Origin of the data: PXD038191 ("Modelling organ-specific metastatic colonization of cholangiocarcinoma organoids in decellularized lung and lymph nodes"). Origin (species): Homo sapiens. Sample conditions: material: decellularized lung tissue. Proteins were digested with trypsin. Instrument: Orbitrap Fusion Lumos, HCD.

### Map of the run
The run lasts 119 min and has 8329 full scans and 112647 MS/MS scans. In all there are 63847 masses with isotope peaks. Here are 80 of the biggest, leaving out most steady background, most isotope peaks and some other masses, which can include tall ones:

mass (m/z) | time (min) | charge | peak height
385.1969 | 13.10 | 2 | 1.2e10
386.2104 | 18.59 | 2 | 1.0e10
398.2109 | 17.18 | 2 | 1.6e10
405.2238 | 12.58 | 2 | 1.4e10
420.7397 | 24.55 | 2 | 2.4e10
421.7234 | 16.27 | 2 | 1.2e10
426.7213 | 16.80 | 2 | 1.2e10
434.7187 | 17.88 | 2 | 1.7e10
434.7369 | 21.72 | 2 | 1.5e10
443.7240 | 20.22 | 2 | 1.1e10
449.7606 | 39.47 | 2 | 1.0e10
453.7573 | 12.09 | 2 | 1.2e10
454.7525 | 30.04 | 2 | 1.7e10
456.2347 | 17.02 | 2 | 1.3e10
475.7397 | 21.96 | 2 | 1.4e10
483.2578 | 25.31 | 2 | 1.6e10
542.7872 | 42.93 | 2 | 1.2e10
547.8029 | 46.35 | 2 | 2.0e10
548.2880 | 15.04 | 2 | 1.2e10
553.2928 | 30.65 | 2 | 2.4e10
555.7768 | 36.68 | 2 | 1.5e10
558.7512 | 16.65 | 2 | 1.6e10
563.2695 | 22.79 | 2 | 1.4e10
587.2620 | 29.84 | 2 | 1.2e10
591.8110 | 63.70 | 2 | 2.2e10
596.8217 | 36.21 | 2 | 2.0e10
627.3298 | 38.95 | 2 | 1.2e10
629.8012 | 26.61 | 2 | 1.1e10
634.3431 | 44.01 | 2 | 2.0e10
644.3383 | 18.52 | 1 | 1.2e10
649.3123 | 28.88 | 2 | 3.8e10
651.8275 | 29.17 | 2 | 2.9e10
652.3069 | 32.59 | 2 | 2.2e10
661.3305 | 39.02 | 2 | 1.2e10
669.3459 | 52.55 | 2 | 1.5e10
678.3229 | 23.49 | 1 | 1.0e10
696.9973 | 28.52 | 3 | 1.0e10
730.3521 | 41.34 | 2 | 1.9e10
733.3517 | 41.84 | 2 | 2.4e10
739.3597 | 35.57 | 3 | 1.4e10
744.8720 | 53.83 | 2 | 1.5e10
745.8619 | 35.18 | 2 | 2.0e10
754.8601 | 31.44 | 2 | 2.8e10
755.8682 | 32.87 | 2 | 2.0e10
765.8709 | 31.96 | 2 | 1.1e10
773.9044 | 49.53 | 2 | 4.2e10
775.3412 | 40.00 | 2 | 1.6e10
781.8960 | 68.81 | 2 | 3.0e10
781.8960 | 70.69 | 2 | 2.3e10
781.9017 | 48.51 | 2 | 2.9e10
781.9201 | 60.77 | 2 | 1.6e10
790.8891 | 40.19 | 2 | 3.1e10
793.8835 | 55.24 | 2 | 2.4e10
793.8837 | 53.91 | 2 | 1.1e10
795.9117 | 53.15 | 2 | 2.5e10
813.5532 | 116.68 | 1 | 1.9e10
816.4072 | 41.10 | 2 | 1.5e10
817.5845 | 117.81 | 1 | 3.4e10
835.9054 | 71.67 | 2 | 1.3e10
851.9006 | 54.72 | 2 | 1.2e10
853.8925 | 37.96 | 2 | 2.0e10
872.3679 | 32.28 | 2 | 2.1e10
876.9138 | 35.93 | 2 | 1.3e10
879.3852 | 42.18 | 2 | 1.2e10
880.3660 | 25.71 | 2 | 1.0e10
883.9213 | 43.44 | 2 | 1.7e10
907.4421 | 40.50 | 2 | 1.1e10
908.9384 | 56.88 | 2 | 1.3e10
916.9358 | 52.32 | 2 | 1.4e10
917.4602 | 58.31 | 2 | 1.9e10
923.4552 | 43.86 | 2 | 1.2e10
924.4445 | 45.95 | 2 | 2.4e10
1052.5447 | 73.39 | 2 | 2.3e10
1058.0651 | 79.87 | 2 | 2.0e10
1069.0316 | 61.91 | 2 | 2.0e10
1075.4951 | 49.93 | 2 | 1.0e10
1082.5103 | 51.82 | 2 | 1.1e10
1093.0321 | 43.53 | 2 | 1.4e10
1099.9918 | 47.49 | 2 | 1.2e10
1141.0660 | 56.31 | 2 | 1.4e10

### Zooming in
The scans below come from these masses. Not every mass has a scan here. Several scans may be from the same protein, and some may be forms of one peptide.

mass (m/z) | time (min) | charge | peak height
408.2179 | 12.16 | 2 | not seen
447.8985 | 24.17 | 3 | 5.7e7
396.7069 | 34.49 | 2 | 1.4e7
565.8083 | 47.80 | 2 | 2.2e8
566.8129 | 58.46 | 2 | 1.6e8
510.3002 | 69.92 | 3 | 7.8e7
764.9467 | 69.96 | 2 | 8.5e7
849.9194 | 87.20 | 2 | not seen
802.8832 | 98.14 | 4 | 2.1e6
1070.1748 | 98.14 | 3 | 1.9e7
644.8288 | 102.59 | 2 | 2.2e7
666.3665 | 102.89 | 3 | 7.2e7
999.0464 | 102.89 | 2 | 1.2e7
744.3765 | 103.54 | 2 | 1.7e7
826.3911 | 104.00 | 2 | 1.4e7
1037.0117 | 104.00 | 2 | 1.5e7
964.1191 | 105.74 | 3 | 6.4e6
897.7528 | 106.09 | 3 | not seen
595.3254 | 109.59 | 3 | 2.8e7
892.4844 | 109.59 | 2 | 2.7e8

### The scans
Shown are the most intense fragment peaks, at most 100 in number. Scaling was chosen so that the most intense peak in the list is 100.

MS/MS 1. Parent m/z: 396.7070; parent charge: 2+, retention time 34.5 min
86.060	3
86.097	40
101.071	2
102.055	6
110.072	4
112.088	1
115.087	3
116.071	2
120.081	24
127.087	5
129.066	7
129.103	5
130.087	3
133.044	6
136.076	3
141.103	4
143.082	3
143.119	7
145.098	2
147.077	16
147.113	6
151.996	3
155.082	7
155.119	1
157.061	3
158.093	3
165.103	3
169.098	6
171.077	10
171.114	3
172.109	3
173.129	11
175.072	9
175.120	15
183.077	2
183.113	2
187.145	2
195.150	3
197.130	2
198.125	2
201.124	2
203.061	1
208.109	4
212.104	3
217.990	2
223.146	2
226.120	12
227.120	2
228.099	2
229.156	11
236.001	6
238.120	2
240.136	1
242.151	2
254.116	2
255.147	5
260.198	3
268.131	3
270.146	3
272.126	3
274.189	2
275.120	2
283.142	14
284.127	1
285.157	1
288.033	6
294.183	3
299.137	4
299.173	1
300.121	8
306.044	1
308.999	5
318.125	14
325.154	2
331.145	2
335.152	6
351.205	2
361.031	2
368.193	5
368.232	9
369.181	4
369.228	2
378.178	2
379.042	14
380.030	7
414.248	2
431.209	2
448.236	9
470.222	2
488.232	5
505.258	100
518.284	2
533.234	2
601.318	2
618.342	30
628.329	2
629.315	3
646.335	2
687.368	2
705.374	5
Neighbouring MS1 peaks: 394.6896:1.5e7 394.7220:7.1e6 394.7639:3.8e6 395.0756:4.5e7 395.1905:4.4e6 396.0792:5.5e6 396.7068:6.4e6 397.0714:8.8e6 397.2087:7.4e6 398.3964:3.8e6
Annotation: 175.120 -> y1, 335.152 -> y2, 448.236 -> y3, 505.258 -> y4, 618.342 -> y5, 705.374 -> y6, 175.072 -> b2, 158.093 -> y1-NH3, 318.125 -> y2-NH3, 431.209 -> y3-NH3, 488.232 -> y4-NH3, 601.318 -> y5-NH3, 687.368 -> y6-H2O, 157.061 -> b2-H2O, 270.146 -> b3-H2O, 147.077 -> a2, 143.119 -> int. IG-CO, 171.114 -> int. IG, 173.129 -> int. SI-CO, 183.113 -> int. SI-H2O, 201.124 -> int. SI, 331.145 -> int. GLC[Carbamidomethyl], 86.097 -> Imm-L/I, 112.088 -> Imm-R-NH3, 133.044 -> Imm-C(cam)
Ranking:
  SSIGLC[Carbamidomethyl]R - 0.99
From: Nephronectin (NPNT, Q6UXI9)

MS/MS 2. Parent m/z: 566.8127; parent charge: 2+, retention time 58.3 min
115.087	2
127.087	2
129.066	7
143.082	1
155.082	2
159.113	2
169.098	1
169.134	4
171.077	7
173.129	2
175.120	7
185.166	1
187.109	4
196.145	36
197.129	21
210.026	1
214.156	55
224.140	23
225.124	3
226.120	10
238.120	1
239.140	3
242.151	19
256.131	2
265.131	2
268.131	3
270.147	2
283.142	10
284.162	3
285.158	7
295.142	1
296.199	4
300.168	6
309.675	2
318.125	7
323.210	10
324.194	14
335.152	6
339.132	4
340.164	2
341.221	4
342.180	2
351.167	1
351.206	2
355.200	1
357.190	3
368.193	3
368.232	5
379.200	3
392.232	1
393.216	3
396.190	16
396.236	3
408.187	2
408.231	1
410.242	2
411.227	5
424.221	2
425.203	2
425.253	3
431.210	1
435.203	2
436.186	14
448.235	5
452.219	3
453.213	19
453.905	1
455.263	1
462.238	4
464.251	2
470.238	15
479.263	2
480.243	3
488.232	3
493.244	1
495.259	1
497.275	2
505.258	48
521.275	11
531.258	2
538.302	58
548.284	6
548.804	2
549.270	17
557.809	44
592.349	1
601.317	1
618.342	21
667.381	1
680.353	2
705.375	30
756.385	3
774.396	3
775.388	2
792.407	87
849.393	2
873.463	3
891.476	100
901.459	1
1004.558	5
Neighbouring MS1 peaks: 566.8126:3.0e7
Against scan 1, this peptide measures about 340.21 Da heavier. Recurring here: that scan's y1, y2, y3, y4, y5 and y6.
Annotation: 175.120 -> y1, 335.152 -> y2, 448.235 -> y3, 505.258 -> y4, 618.342 -> y5, 309.675 -> y5^2, 705.375 -> y6, 792.407 -> y7, 891.476 -> y8, 1004.558 -> y9, 242.151 -> b2, 341.221 -> b3, 318.125 -> y2-NH3, 431.210 -> y3-NH3, 488.232 -> y4-NH3, 601.317 -> y5-NH3, 774.396 -> y7-H2O, 775.388 -> y7-NH3, 873.463 -> y8-H2O, 224.140 -> b2-H2O, 225.124 -> b2-NH3, 323.210 -> b3-H2O, 324.194 -> b3-NH3, 410.242 -> b4-H2O, 411.227 -> b4-NH3, 497.275 -> b5-H2O, 667.381 -> b7-H2O, 214.156 -> a2, 557.809 -> precursor-H2O^2, 159.113 -> int. VS-CO, 169.098 -> int. VS-H2O, 187.109 -> int. VS
Ranking:
  QIVSSIGLC[Carbamidomethyl]R - 0.99
From: Nephronectin (NPNT, Q6UXI9)

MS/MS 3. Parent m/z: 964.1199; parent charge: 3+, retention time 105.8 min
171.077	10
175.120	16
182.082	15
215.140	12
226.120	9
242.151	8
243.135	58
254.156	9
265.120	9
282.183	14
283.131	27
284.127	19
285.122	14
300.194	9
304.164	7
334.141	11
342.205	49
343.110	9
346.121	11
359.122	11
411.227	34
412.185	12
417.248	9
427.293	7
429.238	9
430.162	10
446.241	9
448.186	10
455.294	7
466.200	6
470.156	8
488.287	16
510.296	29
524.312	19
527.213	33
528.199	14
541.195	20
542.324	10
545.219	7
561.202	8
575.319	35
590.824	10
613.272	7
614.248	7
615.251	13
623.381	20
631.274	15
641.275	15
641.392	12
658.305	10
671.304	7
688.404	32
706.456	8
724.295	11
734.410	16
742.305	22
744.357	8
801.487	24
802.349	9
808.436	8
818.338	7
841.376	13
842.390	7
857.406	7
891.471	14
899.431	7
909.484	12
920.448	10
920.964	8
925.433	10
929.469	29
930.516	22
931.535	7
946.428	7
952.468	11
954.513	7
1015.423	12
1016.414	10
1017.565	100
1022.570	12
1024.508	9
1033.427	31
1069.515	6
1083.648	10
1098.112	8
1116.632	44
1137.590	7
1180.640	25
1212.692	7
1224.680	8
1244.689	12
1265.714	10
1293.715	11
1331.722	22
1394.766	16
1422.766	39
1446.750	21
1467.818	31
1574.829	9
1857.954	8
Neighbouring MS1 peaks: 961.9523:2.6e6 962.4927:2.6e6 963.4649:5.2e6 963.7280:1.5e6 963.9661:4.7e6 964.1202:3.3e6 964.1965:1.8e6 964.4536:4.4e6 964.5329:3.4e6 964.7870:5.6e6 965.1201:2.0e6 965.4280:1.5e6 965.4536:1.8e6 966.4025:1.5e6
Annotation: 175.120 -> y1, 304.164 -> y2, 417.248 -> y3, 488.287 -> y4, 575.319 -> y5, 688.404 -> y6, 801.487 -> y7, 1017.565 -> y9, 1116.632 -> y10, 1244.689 -> y11, 1331.722 -> y12, 1446.750 -> y13, 1574.829 -> y14, 1857.954 -> y17, 929.469 -> y17^2, 545.219 -> b5, 658.305 -> b6, 818.338 -> b7, 1033.427 -> b10, 920.964 -> y17-NH3^2, 343.110 -> b3-NH3, 527.213 -> b5-H2O, 528.199 -> b5-NH3, 641.275 -> b6-NH3, 1015.423 -> b10-H2O, 1016.414 -> b10-NH3, 226.120 -> int. GAP, 284.127 -> int. PGE, 346.121 -> int. C[Carbamidomethyl]GQ, 412.185 -> int. PGEQ, 429.238 -> int. VSEI, 430.162 -> int. GEQD, 614.248 -> int. PGEQDS
Ranking:
  QAC[Carbamidomethyl]GQLC[Carbamidomethyl]SGAPGEQDSQVSEILSALER - 0.99
From: EMILIN-1 (EMILIN1, Q9Y6C2)

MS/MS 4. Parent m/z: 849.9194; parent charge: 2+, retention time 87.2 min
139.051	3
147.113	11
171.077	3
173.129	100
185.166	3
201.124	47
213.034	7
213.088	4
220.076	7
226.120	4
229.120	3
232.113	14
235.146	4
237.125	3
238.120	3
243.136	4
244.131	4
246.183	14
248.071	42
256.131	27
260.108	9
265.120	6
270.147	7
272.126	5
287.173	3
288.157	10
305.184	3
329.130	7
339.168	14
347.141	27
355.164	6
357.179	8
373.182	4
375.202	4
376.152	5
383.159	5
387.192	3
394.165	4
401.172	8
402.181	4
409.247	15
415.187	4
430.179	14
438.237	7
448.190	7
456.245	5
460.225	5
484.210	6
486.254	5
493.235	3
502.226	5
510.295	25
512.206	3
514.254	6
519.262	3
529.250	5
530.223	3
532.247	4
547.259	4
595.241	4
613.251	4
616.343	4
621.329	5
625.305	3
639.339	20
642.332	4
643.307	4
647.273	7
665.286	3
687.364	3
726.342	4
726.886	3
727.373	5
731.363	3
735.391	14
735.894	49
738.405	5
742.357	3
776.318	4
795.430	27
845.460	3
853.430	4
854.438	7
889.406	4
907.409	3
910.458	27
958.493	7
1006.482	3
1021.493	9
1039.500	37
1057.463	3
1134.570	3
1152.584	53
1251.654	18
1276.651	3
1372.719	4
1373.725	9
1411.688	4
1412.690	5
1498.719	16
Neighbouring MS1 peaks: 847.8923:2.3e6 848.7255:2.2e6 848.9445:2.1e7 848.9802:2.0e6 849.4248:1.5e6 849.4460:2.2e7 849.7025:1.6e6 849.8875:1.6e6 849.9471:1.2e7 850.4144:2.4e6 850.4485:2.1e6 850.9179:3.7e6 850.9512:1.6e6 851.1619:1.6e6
Annotation: 147.113 -> y1, 246.183 -> y2, 409.247 -> y3, 510.295 -> y4, 639.339 -> y5, 738.405 -> y6, 795.430 -> y7, 910.458 -> y8, 1039.500 -> y9, 1152.584 -> y10, 1251.654 -> y11, 1411.688 -> y12, 1498.719 -> y13, 201.124 -> b2, 288.157 -> b3, 448.190 -> b4, 547.259 -> b5, 621.329 -> y5-H2O, 1021.493 -> y9-H2O, 1134.570 -> y10-H2O, 270.147 -> b3-H2O, 430.179 -> b4-H2O, 529.250 -> b5-H2O, 642.332 -> b6-H2O, 173.129 -> a2, 519.262 -> a5, 220.076 -> int. SC[Carbamidomethyl]-CO, 229.120 -> int. VE, 232.113 -> int. C[Carbamidomethyl]V-CO, 237.125 -> int. TY-CO, 243.136 -> int. LE, 248.071 -> int. SC[Carbamidomethyl], 260.108 -> int. C[Carbamidomethyl]V, 265.120 -> int. TY, 272.126 -> int. DGV, 329.130 -> int. VSC[Carbamidomethyl]-H2O, 347.141 -> int. VSC[Carbamidomethyl], 376.152 -> int. ETY-H2O, 387.192 -> int. GVET, 394.165 -> int. ETY, 401.172 -> int. EDGV, 415.187 -> int. LEDG, 460.225 -> int. SC[Carbamidomethyl]VL, 493.235 -> int. VETY, 1412.690 -> y12 isotope
Ranking:
  TVSC[Carbamidomethyl]VLEDGVETYVK - 0.99
From: EMILIN-1 (EMILIN1, Q9Y6C2)

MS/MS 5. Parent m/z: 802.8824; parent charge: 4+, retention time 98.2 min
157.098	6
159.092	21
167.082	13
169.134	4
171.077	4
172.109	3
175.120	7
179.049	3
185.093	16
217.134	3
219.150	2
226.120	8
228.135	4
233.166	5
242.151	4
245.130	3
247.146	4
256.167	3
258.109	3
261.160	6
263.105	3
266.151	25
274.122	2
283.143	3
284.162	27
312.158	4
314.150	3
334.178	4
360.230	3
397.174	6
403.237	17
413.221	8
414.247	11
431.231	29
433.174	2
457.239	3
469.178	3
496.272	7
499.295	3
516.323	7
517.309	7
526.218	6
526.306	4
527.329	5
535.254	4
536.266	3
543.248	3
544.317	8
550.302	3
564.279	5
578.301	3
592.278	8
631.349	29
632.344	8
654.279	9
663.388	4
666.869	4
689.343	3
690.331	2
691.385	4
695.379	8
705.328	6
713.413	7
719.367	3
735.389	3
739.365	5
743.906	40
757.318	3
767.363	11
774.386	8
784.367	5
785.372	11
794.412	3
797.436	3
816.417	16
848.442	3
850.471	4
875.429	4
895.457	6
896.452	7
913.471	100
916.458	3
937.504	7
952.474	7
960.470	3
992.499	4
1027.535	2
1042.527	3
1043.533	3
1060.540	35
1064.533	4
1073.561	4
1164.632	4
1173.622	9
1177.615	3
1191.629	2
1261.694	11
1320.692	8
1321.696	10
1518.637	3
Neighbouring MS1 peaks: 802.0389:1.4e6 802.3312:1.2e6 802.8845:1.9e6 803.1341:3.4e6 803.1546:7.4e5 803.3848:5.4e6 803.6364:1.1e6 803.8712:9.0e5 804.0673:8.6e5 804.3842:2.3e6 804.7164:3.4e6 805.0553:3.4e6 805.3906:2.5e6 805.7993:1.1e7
Annotation: 175.120 -> y1, 414.247 -> y4, 527.329 -> y5, 713.413 -> y6, 850.471 -> y7, 284.162 -> y7^3, 937.504 -> y8, 1164.632 -> y11, 1261.694 -> y12, 631.349 -> y12^2, 666.869 -> y13^2, 695.379 -> y14^2, 743.906 -> y15^2, 496.272 -> y15^3, 263.105 -> b2, 564.279 -> b5, 735.389 -> y15-NH3^2, 1064.533 -> y20-H2O^2, 433.174 -> b4-H2O, 1518.637 -> b14-H2O, 226.120 -> int. PGA, 228.135 -> int. GGL, 283.143 -> int. GAPG, 159.092 -> Imm-W
Ranking:
  FN[Deamidated]STLGPSEEQEESWPGAPGGLSHWLPAAR - 0.90
From: EMILIN-1 (EMILIN1, Q9Y6C2)

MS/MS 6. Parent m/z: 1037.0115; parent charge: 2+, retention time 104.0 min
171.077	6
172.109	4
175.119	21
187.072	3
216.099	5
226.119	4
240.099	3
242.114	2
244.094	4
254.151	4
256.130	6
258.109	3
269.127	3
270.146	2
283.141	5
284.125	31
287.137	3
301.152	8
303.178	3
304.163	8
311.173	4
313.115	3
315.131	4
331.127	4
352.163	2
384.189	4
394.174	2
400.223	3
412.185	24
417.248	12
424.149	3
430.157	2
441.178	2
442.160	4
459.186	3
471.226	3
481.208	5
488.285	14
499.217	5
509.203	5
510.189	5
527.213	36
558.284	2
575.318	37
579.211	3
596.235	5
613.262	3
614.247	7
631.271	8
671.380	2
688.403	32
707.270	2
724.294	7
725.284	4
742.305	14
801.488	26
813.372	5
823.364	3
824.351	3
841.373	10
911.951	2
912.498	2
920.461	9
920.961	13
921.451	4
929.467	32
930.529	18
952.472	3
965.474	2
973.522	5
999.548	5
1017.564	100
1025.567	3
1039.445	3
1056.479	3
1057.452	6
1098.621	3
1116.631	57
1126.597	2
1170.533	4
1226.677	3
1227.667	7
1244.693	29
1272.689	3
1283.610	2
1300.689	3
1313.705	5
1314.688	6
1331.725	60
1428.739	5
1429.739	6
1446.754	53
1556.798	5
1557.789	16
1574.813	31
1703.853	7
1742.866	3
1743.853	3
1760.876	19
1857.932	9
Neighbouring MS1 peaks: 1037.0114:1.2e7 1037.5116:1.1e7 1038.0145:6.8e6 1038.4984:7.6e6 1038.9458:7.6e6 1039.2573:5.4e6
Relative to scan 3, this peptide measures about 817.33 Da lighter. Shared peaks include scan 3's y9, y10, y11, y12, y13, y14, y17 and y17^2. Shifted by that mass: that scan's b10 to 216.099 (b3 here).
Annotation: 175.119 -> y1, 304.163 -> y2, 417.248 -> y3, 488.285 -> y4, 575.318 -> y5, 688.403 -> y6, 801.488 -> y7, 930.529 -> y8, 1017.564 -> y9, 1116.631 -> y10, 1244.693 -> y11, 1331.725 -> y12, 1446.754 -> y13, 1574.813 -> y14, 1703.853 -> y15, 1760.876 -> y16, 1857.932 -> y17, 929.467 -> y17^2, 216.099 -> b3, 499.217 -> b6, 742.305 -> b8, 287.137 -> y2-NH3, 400.223 -> y3-NH3, 671.380 -> y6-NH3, 999.548 -> y9-H2O, 1098.621 -> y10-H2O, 1226.677 -> y11-H2O, 1227.667 -> y11-NH3, 1313.705 -> y12-H2O, 1314.688 -> y12-NH3, 1428.739 -> y13-H2O, 1556.798 -> y14-H2O, 1557.789 -> y14-NH3, 1742.866 -> y16-H2O, 1743.853 -> y16-NH3, 920.461 -> y17-H2O^2, 920.961 -> y17-NH3^2, 352.163 -> b5-H2O, 481.208 -> b6-H2O, 724.294 -> b8-H2O, 725.284 -> b8-NH3, 1039.445 -> b11-NH3, 471.226 -> a6, 187.072 -> int. GE, 226.119 -> int. GAP, 240.099 -> int. EQ-H2O, 244.094 -> int. QD, 258.109 -> int. EQ, 283.141 -> int. GAPG, 284.125 -> int. PGE, 313.115 -> int. QDS-H2O, 315.131 -> int. GEQ, 331.127 -> int. QDS, 412.185 -> int. PGEQ, 430.157 -> int. GEQD, 459.186 -> int. QDSQ, 527.213 -> int. PGEQD, 614.247 -> int. PGEQDS, 1429.739 -> y13-H2O isotope
Ranking:
  SGAPGEQDSQVSEILSALER - 0.99
From: EMILIN-1 (EMILIN1, Q9Y6C2)

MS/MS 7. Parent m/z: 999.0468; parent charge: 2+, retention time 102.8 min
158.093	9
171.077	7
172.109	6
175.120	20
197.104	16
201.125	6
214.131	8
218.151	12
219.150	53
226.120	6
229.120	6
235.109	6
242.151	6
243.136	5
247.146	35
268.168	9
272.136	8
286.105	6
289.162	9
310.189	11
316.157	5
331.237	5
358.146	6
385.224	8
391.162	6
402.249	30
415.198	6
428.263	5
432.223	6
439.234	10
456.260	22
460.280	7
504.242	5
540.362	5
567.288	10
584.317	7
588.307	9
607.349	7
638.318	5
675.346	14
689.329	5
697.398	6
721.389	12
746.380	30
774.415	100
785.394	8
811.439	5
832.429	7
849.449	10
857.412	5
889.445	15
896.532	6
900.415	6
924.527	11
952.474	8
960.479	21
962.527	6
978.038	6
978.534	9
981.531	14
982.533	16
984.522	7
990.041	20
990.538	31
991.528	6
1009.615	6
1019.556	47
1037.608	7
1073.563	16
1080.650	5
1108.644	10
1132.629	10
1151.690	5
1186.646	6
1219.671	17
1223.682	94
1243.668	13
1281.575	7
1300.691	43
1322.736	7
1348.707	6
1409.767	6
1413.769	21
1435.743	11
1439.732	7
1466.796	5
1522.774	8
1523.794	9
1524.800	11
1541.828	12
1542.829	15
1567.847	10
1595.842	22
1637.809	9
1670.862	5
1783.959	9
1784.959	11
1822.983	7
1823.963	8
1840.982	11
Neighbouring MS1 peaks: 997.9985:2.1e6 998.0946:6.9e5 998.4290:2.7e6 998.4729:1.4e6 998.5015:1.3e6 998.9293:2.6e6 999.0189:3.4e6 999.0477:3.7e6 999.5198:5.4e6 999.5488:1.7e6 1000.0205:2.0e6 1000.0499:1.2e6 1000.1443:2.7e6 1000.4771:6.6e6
Annotation: 175.120 -> y1, 289.162 -> y3, 402.249 -> y4, 588.307 -> y6, 675.346 -> y7, 774.415 -> y8, 889.445 -> y9, 960.479 -> y10, 1073.563 -> y11, 1186.646 -> y12, 1243.668 -> y13, 1300.691 -> y14, 1413.769 -> y15, 1541.828 -> y16, 1670.862 -> y17, 1783.959 -> y18, 214.131 -> b2, 456.260 -> b4, 584.317 -> b5, 697.398 -> b6, 811.439 -> b8, 924.527 -> b9, 1037.608 -> b10, 1108.644 -> b11, 1223.682 -> b12, 1322.736 -> b13, 1409.767 -> b14, 1466.796 -> b15, 1595.842 -> b16, 1822.983 -> b19, 158.093 -> y1-NH3, 272.136 -> y3-NH3, 385.224 -> y4-NH3, 1523.794 -> y16-H2O, 1524.800 -> y16-NH3, 197.104 -> b2-NH3, 310.189 -> b3-NH3, 439.234 -> b4-NH3, 567.288 -> b5-NH3, 428.263 -> a4, 896.532 -> a9, 1009.615 -> a10, 1080.650 -> a11, 1567.847 -> a16, 990.041 -> precursor-H2O^2, 990.538 -> precursor-NH3^2, 242.151 -> int. QL, 243.136 -> int. LE, 1542.829 -> y16 isotope, 1784.959 -> y18 isotope
Ranking:
  GRLEQLGGLLAN[Deamidated]VSGELGGR - 0.99
From: EMILIN-1 (EMILIN1, Q9Y6C2)

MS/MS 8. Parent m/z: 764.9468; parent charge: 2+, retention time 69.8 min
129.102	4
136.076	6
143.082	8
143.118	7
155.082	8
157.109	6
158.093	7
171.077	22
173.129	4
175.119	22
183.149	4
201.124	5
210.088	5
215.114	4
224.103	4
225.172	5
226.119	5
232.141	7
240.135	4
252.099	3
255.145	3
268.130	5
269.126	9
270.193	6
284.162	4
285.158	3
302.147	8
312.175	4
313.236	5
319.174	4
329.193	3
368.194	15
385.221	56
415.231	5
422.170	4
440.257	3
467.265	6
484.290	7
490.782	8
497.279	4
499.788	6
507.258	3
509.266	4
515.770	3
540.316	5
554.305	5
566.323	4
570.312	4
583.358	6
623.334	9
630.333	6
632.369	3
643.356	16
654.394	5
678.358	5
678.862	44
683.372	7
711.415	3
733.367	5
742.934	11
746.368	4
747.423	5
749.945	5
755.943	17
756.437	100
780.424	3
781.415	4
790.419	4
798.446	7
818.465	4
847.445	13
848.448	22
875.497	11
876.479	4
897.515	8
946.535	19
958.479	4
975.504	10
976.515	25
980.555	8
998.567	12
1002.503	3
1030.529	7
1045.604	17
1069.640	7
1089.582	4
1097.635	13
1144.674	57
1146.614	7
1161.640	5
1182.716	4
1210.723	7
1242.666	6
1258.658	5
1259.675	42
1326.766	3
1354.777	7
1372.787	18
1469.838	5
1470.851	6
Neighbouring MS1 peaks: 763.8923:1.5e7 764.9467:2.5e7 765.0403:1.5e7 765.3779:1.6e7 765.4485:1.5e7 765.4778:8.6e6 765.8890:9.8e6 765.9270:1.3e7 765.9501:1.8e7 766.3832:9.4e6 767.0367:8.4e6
Annotation: 175.119 -> y1, 232.141 -> y2, 319.174 -> y3, 632.369 -> y6, 875.497 -> y9, 946.535 -> y10, 1045.604 -> y11, 1144.674 -> y12, 1372.787 -> y14, 270.193 -> b2, 385.221 -> b3, 484.290 -> b4, 583.358 -> b5, 654.394 -> b6, 711.415 -> b7, 798.446 -> b8, 897.515 -> b9, 998.567 -> b10, 499.788 -> b10^2, 1097.635 -> b11, 1210.723 -> b12, 1354.777 -> b14, 157.109 -> y1-H2O, 158.093 -> y1-NH3, 215.114 -> y2-NH3, 302.147 -> y3-NH3, 415.231 -> y4-NH3, 1242.666 -> y13-NH3, 368.194 -> b3-NH3, 467.265 -> b4-NH3, 781.415 -> b8-NH3, 440.257 -> b9-H2O^2, 980.555 -> b10-H2O, 490.782 -> b10-H2O^2, 540.316 -> b11-H2O^2, 1069.640 -> a11, 755.943 -> precursor-H2O^2, 756.437 -> precursor-NH3^2, 173.129 -> int. VT-CO, 201.124 -> int. VT
Ranking:
  RLDVVAGSVTVLSGR - 0.99
From: EMILIN-1 (EMILIN1, Q9Y6C2)

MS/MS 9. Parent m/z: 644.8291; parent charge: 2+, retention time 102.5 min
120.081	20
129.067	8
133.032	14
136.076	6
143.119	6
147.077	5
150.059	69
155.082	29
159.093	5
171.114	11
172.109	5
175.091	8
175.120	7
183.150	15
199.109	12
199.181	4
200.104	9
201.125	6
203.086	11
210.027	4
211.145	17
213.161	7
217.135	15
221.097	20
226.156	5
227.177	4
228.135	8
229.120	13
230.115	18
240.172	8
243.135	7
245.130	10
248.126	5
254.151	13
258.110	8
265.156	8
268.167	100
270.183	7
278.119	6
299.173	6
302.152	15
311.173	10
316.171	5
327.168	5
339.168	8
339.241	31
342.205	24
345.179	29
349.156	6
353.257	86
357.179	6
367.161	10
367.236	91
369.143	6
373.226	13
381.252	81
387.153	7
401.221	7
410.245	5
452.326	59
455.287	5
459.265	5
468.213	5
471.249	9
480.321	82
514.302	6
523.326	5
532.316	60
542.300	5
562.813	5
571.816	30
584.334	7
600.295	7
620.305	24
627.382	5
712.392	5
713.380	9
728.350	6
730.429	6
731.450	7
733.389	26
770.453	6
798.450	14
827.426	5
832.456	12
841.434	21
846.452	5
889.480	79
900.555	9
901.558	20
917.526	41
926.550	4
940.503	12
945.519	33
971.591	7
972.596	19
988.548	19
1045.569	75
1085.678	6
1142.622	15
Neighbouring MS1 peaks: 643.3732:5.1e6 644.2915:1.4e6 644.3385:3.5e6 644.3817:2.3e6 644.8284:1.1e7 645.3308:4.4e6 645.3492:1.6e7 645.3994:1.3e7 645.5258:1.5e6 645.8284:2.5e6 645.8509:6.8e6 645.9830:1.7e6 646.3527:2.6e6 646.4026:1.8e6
Annotation: 150.059 -> y1, 221.097 -> y2, 278.119 -> y3, 349.156 -> y4, 229.120 -> b2, 342.205 -> b3, 455.287 -> b4, 584.334 -> b5, 713.380 -> b6, 841.434 -> b7, 940.503 -> b8, 203.086 -> y2-H2O, 201.125 -> a2
Ranking:
  LDLLEEQVAGAM - 0.90
From: EMILIN-1 (EMILIN1, Q9Y6C2)

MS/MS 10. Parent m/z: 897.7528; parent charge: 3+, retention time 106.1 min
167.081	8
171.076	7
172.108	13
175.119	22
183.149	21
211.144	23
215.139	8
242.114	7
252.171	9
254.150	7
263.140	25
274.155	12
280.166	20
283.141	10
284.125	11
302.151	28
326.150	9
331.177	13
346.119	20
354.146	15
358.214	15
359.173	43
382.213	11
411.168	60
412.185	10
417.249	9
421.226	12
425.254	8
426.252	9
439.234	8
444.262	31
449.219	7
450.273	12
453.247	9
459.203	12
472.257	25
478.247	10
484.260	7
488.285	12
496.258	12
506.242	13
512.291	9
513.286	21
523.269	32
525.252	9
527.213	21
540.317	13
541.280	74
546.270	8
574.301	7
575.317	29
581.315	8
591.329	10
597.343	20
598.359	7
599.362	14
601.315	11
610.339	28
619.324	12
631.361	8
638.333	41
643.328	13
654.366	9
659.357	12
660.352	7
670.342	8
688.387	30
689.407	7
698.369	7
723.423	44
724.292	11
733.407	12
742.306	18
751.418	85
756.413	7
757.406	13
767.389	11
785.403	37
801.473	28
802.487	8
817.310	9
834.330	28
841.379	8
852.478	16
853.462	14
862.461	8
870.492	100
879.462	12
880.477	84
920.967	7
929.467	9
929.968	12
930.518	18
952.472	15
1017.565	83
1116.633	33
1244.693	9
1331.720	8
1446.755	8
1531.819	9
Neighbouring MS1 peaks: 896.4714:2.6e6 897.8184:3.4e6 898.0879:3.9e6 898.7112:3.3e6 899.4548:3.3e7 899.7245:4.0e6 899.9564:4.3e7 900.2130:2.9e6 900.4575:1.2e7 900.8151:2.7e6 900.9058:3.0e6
Relative to scan 3, the neutral mass is about 199.10 Da lighter. The peaks in common include scan 3's y5, y7, y9, y10, y11, y12, y13 and y17^2. Moved by the same mass: that scan's b5 to 346.119 (b3 here), b6 to 459.203 (b4 here), b10 to 834.330 (b8 here).
Annotation: 175.119 -> y1, 417.249 -> y3, 488.285 -> y4, 575.317 -> y5, 801.473 -> y7, 930.518 -> y8, 1017.565 -> y9, 1116.633 -> y10, 1244.693 -> y11, 1331.720 -> y12, 1446.755 -> y13, 929.467 -> y17^2, 346.119 -> b3, 459.203 -> b4, 834.330 -> b8, 920.967 -> y17-NH3^2, 817.310 -> b8-NH3, 283.141 -> int. GAPG, 284.125 -> int. PGE, 412.185 -> int. PGEQ, 527.213 -> int. PGEQD, 929.968 -> y17^2 isotope
Ranking:
  C[Carbamidomethyl]GQLC[Carbamidomethyl]SGAPGEQDSQVSEILSALER - 0.99
From: EMILIN-1 (EMILIN1, Q9Y6C2)

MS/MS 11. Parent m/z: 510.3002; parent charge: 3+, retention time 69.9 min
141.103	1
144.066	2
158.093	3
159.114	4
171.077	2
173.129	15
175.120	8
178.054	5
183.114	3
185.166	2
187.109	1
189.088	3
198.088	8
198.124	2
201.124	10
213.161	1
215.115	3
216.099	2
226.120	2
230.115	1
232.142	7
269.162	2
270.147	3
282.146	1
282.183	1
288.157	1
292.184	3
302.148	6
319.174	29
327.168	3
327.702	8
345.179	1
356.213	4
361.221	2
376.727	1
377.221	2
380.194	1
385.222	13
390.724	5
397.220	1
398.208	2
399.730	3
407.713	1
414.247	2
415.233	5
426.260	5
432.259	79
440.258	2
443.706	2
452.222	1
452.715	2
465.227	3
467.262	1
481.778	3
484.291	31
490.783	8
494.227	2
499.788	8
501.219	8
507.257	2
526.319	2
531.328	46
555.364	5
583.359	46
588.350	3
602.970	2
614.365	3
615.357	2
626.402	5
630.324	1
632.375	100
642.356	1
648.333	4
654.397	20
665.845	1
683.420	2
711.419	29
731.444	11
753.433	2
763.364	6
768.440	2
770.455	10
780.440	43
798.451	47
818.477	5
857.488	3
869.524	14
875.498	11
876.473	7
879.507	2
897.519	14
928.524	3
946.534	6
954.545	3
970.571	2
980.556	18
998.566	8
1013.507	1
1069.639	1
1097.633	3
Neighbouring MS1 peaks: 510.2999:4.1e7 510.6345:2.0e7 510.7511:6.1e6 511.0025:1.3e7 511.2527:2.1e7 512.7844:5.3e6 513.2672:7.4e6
The same neutral mass as scan 8, at another charge and at about the same time. The peaks in common include that scan's b10^2, b11, y1, y2, y3, y6, y9 and y10.
Annotation: 175.120 -> y1, 232.142 -> y2, 319.174 -> y3, 432.259 -> y4, 531.328 -> y5, 632.375 -> y6, 731.444 -> y7, 818.477 -> y8, 875.498 -> y9, 946.534 -> y10, 385.222 -> b3, 484.291 -> b4, 583.359 -> b5, 292.184 -> b5^2, 654.397 -> b6, 327.702 -> b6^2, 711.419 -> b7, 356.213 -> b7^2, 798.451 -> b8, 399.730 -> b8^2, 897.519 -> b9, 998.566 -> b10, 499.788 -> b10^2, 1097.633 -> b11, 158.093 -> y1-NH3, 215.115 -> y2-NH3, 302.148 -> y3-NH3, 414.247 -> y4-H2O, 415.233 -> y4-NH3, 614.365 -> y6-H2O, 857.488 -> y9-H2O, 928.524 -> y10-H2O, 467.262 -> b4-NH3, 780.440 -> b8-H2O, 390.724 -> b8-H2O^2, 879.507 -> b9-H2O, 440.258 -> b9-H2O^2, 980.556 -> b10-H2O, 490.783 -> b10-H2O^2, 555.364 -> a5, 626.402 -> a6, 683.420 -> a7, 770.455 -> a8, 869.524 -> a9, 970.571 -> a10, 1069.639 -> a11, 159.114 -> int. SV-CO, 173.129 -> int. VT-CO, 183.114 -> int. VT-H2O, 185.166 -> int. VL-CO, 187.109 -> int. SV, 198.088 -> int. AGS-H2O, 201.124 -> int. VT, 213.161 -> int. VL, 216.099 -> int. AGS, 270.147 -> int. SVT-H2O, 288.157 -> int. SVT, 345.179 -> int. GSVT
Ranking:
  RLDVVAGSVTVLSGR - 0.99
From: EMILIN-1 (EMILIN1, Q9Y6C2)

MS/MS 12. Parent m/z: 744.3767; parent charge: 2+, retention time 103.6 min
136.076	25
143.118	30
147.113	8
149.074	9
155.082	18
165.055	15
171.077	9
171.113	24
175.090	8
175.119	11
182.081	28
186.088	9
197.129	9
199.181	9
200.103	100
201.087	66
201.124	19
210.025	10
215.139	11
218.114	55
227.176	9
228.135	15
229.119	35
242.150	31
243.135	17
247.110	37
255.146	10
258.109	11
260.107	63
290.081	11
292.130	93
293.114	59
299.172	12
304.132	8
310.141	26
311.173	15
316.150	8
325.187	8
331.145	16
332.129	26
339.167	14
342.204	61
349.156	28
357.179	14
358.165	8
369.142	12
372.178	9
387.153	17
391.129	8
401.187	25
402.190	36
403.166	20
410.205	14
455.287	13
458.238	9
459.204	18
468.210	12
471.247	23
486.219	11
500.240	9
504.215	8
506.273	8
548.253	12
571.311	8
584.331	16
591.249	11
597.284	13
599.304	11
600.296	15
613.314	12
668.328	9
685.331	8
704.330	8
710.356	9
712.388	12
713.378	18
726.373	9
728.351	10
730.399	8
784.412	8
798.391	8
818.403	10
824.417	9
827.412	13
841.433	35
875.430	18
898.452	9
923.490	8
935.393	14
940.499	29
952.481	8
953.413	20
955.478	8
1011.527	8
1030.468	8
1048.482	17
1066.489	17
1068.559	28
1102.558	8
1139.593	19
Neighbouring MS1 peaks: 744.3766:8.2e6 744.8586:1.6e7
Compared with scan 9, this peptide measures about 199.10 Da heavier. Shared peaks include that scan's b2, b3, b4, b5, b6, b7 and b8. Moved by the same mass: that scan's y1 to 349.156 (y3 here), y4 to 548.253 (y6 here).
Annotation: 218.114 -> y2, 349.156 -> y3, 548.253 -> y6, 229.119 -> b2, 342.204 -> b3, 455.287 -> b4, 584.331 -> b5, 713.378 -> b6, 841.433 -> b7, 940.499 -> b8, 1068.559 -> b10, 1139.593 -> b11, 200.103 -> y2-H2O, 201.087 -> y2-NH3, 331.145 -> y3-H2O, 332.129 -> y3-NH3, 403.166 -> y4-NH3, 201.124 -> a2, 228.135 -> int. VAG, 260.107 -> int. GAM, 299.172 -> int. QVA, 339.167 -> int. EQV-H2O, 357.179 -> int. EQV, 369.142 -> int. EEQ-H2O, 372.178 -> int. LEE, 387.153 -> int. EEQ, 471.247 -> int. DLLE, 486.219 -> int. EEQV, 500.240 -> int. LEEQ
Ranking:
  LDLLEEQVAGAMQA - 0.99
From: EMILIN-1 (EMILIN1, Q9Y6C2)

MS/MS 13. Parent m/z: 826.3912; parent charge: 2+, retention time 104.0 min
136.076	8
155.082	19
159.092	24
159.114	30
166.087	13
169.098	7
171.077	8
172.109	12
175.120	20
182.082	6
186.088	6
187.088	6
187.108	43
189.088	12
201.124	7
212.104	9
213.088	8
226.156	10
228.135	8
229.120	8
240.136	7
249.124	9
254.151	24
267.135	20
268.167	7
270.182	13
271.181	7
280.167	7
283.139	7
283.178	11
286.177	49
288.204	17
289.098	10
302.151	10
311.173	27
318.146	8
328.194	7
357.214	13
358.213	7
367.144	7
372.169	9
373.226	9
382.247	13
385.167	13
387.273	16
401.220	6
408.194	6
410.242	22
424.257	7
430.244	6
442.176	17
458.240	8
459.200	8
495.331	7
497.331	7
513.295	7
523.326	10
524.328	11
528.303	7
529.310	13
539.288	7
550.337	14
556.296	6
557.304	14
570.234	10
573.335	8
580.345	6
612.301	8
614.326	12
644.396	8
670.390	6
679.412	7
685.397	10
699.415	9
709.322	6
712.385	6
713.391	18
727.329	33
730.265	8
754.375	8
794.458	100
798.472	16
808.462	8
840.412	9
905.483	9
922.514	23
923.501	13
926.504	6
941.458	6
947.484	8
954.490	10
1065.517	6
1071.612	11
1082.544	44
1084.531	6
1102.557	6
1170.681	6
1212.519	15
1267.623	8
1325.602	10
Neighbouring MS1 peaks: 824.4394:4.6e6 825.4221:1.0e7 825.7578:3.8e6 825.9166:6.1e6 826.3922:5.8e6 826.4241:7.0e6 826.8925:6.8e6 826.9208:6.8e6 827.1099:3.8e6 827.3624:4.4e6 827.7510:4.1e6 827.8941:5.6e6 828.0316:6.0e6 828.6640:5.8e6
Annotation: 175.120 -> y1, 288.204 -> y2, 387.273 -> y3, 550.337 -> y4, 794.458 -> y6, 922.514 -> y7, 1082.544 -> y8, 1267.623 -> y10, 442.176 -> b4, 570.234 -> b5, 730.265 -> b6, 271.181 -> y2-NH3, 905.483 -> y7-NH3, 1065.517 -> y8-NH3, 367.144 -> b3-H2O, 171.077 -> a2, 372.169 -> int. WGQ, 408.194 -> int. PFY, 459.200 -> int. SWGQ, 136.076 -> Imm-Y, 159.092 -> Imm-W
Ranking:
  [Gln->pyro-Glu]-QSWGQC[Carbamidomethyl]QPFYVLR - 0.99
From: a variant or close relative of Nephronectin (NPNT, Q6UXI9)

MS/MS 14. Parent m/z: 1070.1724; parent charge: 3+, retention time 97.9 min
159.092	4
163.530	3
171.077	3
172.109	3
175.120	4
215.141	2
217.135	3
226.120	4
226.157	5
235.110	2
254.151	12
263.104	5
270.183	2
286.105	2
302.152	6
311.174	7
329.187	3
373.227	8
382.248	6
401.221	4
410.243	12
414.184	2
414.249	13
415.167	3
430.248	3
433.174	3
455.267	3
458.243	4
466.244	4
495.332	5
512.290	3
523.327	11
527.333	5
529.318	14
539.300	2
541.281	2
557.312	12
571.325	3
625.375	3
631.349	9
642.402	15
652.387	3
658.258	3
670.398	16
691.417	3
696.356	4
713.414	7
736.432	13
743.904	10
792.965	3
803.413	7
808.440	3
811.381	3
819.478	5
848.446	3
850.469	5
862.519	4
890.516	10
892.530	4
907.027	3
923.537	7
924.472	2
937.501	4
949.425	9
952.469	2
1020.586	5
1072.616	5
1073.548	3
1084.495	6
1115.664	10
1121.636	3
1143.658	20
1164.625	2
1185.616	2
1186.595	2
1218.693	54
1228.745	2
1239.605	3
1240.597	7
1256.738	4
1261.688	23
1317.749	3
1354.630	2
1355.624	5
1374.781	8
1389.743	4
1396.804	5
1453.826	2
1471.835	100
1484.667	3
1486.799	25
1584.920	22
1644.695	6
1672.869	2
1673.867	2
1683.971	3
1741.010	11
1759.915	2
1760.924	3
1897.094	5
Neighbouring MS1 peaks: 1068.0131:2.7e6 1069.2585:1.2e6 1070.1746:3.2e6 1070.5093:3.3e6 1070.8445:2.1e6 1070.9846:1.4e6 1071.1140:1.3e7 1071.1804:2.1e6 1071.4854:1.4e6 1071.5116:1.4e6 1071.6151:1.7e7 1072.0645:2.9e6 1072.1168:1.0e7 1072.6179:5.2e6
Same neutral mass as scan 5, in a different charge state and at about the same time. Recurring here: scan 5's y5, y6, y7, y8, y11, y12, y12^2 and y15^2.
Annotation: 175.120 -> y1, 414.249 -> y4, 527.333 -> y5, 713.414 -> y6, 850.469 -> y7, 937.501 -> y8, 1164.625 -> y11, 1261.688 -> y12, 631.349 -> y12^2, 1389.743 -> y14, 1486.799 -> y15, 743.904 -> y15^2, 1672.869 -> y16, 1759.915 -> y17, 263.104 -> b2, 433.174 -> b4-H2O, 235.110 -> a2, 159.092 -> Imm-W, 1673.867 -> y16 isotope, 1760.924 -> y17 isotope
Ranking:
  FN[Deamidated]STLGPSEEQEESWPGAPGGLSHWLPAAR - 0.90
From: EMILIN-1 (EMILIN1, Q9Y6C2)

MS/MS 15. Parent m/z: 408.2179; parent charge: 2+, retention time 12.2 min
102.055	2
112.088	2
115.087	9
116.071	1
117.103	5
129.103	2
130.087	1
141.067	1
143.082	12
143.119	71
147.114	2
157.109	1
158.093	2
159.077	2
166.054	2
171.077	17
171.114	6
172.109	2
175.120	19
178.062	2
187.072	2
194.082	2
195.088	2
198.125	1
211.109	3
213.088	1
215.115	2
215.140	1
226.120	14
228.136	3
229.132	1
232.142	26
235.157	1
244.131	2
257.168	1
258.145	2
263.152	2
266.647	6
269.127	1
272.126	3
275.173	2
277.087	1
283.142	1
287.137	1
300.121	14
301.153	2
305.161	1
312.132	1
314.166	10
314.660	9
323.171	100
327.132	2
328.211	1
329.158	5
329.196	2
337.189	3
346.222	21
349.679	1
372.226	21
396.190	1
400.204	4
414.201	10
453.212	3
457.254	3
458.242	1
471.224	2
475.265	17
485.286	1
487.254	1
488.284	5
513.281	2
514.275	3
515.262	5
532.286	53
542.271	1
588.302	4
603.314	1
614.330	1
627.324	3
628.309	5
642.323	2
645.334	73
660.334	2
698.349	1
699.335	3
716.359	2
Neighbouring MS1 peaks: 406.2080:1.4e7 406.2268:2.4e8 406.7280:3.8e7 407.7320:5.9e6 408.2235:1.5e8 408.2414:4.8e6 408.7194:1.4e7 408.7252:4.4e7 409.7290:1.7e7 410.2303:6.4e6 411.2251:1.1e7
Annotation: 147.114 -> y1, 275.173 -> y2, 372.226 -> y3, 487.254 -> y4, 244.131 -> y4^2, 588.302 -> y5, 716.359 -> y6, 228.136 -> b2, 129.103 -> y1-H2O, 130.087 -> y1-NH3, 258.145 -> y2-NH3, 698.349 -> y6-H2O, 699.335 -> y6-NH3, 349.679 -> y6-H2O^2, 211.109 -> b2-NH3
Ranking:
  VQTDPQK - 0.90
From: Nephronectin (NPNT, Q6UXI9)

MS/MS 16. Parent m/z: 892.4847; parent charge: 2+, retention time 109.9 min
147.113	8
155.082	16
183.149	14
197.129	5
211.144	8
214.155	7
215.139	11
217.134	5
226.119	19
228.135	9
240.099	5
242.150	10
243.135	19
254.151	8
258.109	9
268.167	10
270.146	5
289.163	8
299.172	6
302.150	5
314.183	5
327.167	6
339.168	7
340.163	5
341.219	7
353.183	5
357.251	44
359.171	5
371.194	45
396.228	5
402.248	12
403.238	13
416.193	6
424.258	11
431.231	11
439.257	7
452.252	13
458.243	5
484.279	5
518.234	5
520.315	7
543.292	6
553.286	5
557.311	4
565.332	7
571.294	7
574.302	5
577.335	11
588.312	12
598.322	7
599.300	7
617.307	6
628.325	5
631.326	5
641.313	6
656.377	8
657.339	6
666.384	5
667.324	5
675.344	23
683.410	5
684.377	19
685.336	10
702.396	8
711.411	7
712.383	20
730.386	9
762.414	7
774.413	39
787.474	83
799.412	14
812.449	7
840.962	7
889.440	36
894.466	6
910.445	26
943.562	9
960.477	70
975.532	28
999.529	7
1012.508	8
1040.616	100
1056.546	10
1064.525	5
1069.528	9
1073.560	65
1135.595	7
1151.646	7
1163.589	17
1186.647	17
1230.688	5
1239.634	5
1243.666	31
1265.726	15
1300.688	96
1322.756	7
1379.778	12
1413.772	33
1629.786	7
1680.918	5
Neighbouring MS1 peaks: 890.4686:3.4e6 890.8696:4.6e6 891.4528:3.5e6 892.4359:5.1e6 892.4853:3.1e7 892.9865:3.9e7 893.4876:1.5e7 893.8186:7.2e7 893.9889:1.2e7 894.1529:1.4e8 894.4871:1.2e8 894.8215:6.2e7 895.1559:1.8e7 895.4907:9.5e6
Against scan 7, the neutral mass is about 213.12 Da lighter. The peaks in common include that scan's y8, y9, y10, y11, y12, y13, y14 and y15. Shifted by that mass: scan 7's b4 to 243.135 (b2 here), b5 to 371.194 (b3 here), b6 to 484.279 (b4 here), b8 to 598.322 (b6 here), b9 to 711.411 (b7 here).
Annotation: 289.163 -> y3, 402.248 -> y4, 588.312 -> y6, 675.344 -> y7, 774.413 -> y8, 889.440 -> y9, 960.477 -> y10, 1073.560 -> y11, 1186.647 -> y12, 1243.666 -> y13, 1300.688 -> y14, 1413.772 -> y15, 243.135 -> b2, 371.194 -> b3, 484.279 -> b4, 598.322 -> b6, 711.411 -> b7, 657.339 -> y7-H2O, 762.414 -> y16-H2O^2, 353.183 -> b3-H2O, 215.139 -> a2, 683.410 -> a7, 228.135 -> int. LGG, 299.172 -> int. QLG, 341.219 -> int. LGGL
Ranking:
  LEQLGGLLAN[Deamidated]VSGELGGR - 0.99
From: EMILIN-1 (EMILIN1, Q9Y6C2)

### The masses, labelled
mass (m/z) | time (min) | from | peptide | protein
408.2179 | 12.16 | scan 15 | VQTDPQK | NPNT
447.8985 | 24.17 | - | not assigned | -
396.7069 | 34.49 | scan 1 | SSIGLC[Carbamidomethyl]R | NPNT
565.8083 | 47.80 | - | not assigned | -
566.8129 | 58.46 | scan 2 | QIVSSIGLC[Carbamidomethyl]R | NPNT
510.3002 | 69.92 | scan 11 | RLDVVAGSVTVLSGR | EMILIN1
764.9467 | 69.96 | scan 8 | RLDVVAGSVTVLSGR | EMILIN1
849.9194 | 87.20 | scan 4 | TVSC[Carbamidomethyl]VLEDGVETYVK | EMILIN1
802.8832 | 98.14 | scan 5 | FN[Deamidated]STLGPSEEQEESWPGAPGGLSHWLPAAR | EMILIN1
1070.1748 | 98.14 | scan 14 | FN[Deamidated]STLGPSEEQEESWPGAPGGLSHWLPAAR | EMILIN1
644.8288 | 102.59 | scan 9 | LDLLEEQVAGAM | EMILIN1
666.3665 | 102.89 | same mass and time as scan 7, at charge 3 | GRLEQLGGLLAN[Deamidated]VSGELGGR | EMILIN1
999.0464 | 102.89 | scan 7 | GRLEQLGGLLAN[Deamidated]VSGELGGR | EMILIN1
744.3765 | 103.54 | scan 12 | LDLLEEQVAGAMQA | EMILIN1
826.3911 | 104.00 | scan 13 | [Gln->pyro-Glu]-QSWGQC[Carbamidomethyl]QPFYVLR | a variant or close relative of NPNT
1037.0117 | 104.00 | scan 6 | SGAPGEQDSQVSEILSALER | EMILIN1
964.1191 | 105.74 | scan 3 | QAC[Carbamidomethyl]GQLC[Carbamidomethyl]SGAPGEQDSQVSEILSALER | EMILIN1
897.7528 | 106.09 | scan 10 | C[Carbamidomethyl]GQLC[Carbamidomethyl]SGAPGEQDSQVSEILSALER | EMILIN1
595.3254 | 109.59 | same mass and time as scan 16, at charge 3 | LEQLGGLLAN[Deamidated]VSGELGGR | EMILIN1
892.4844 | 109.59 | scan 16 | LEQLGGLLAN[Deamidated]VSGELGGR | EMILIN1

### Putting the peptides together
- Scans 1, 2, 13 and 15: 4 peptides of Nephronectin (NPNT, Q6UXI9) or of its close relatives.
- Scans 3, 4, 5, 6, 7, 8, 9, 10, 11, 12, 14 and 16: 10 peptides of EMILIN-1 (EMILIN1, Q9Y6C2). These scans cover residues 67-81, 368-382 and 414-502 of its 1016 residues.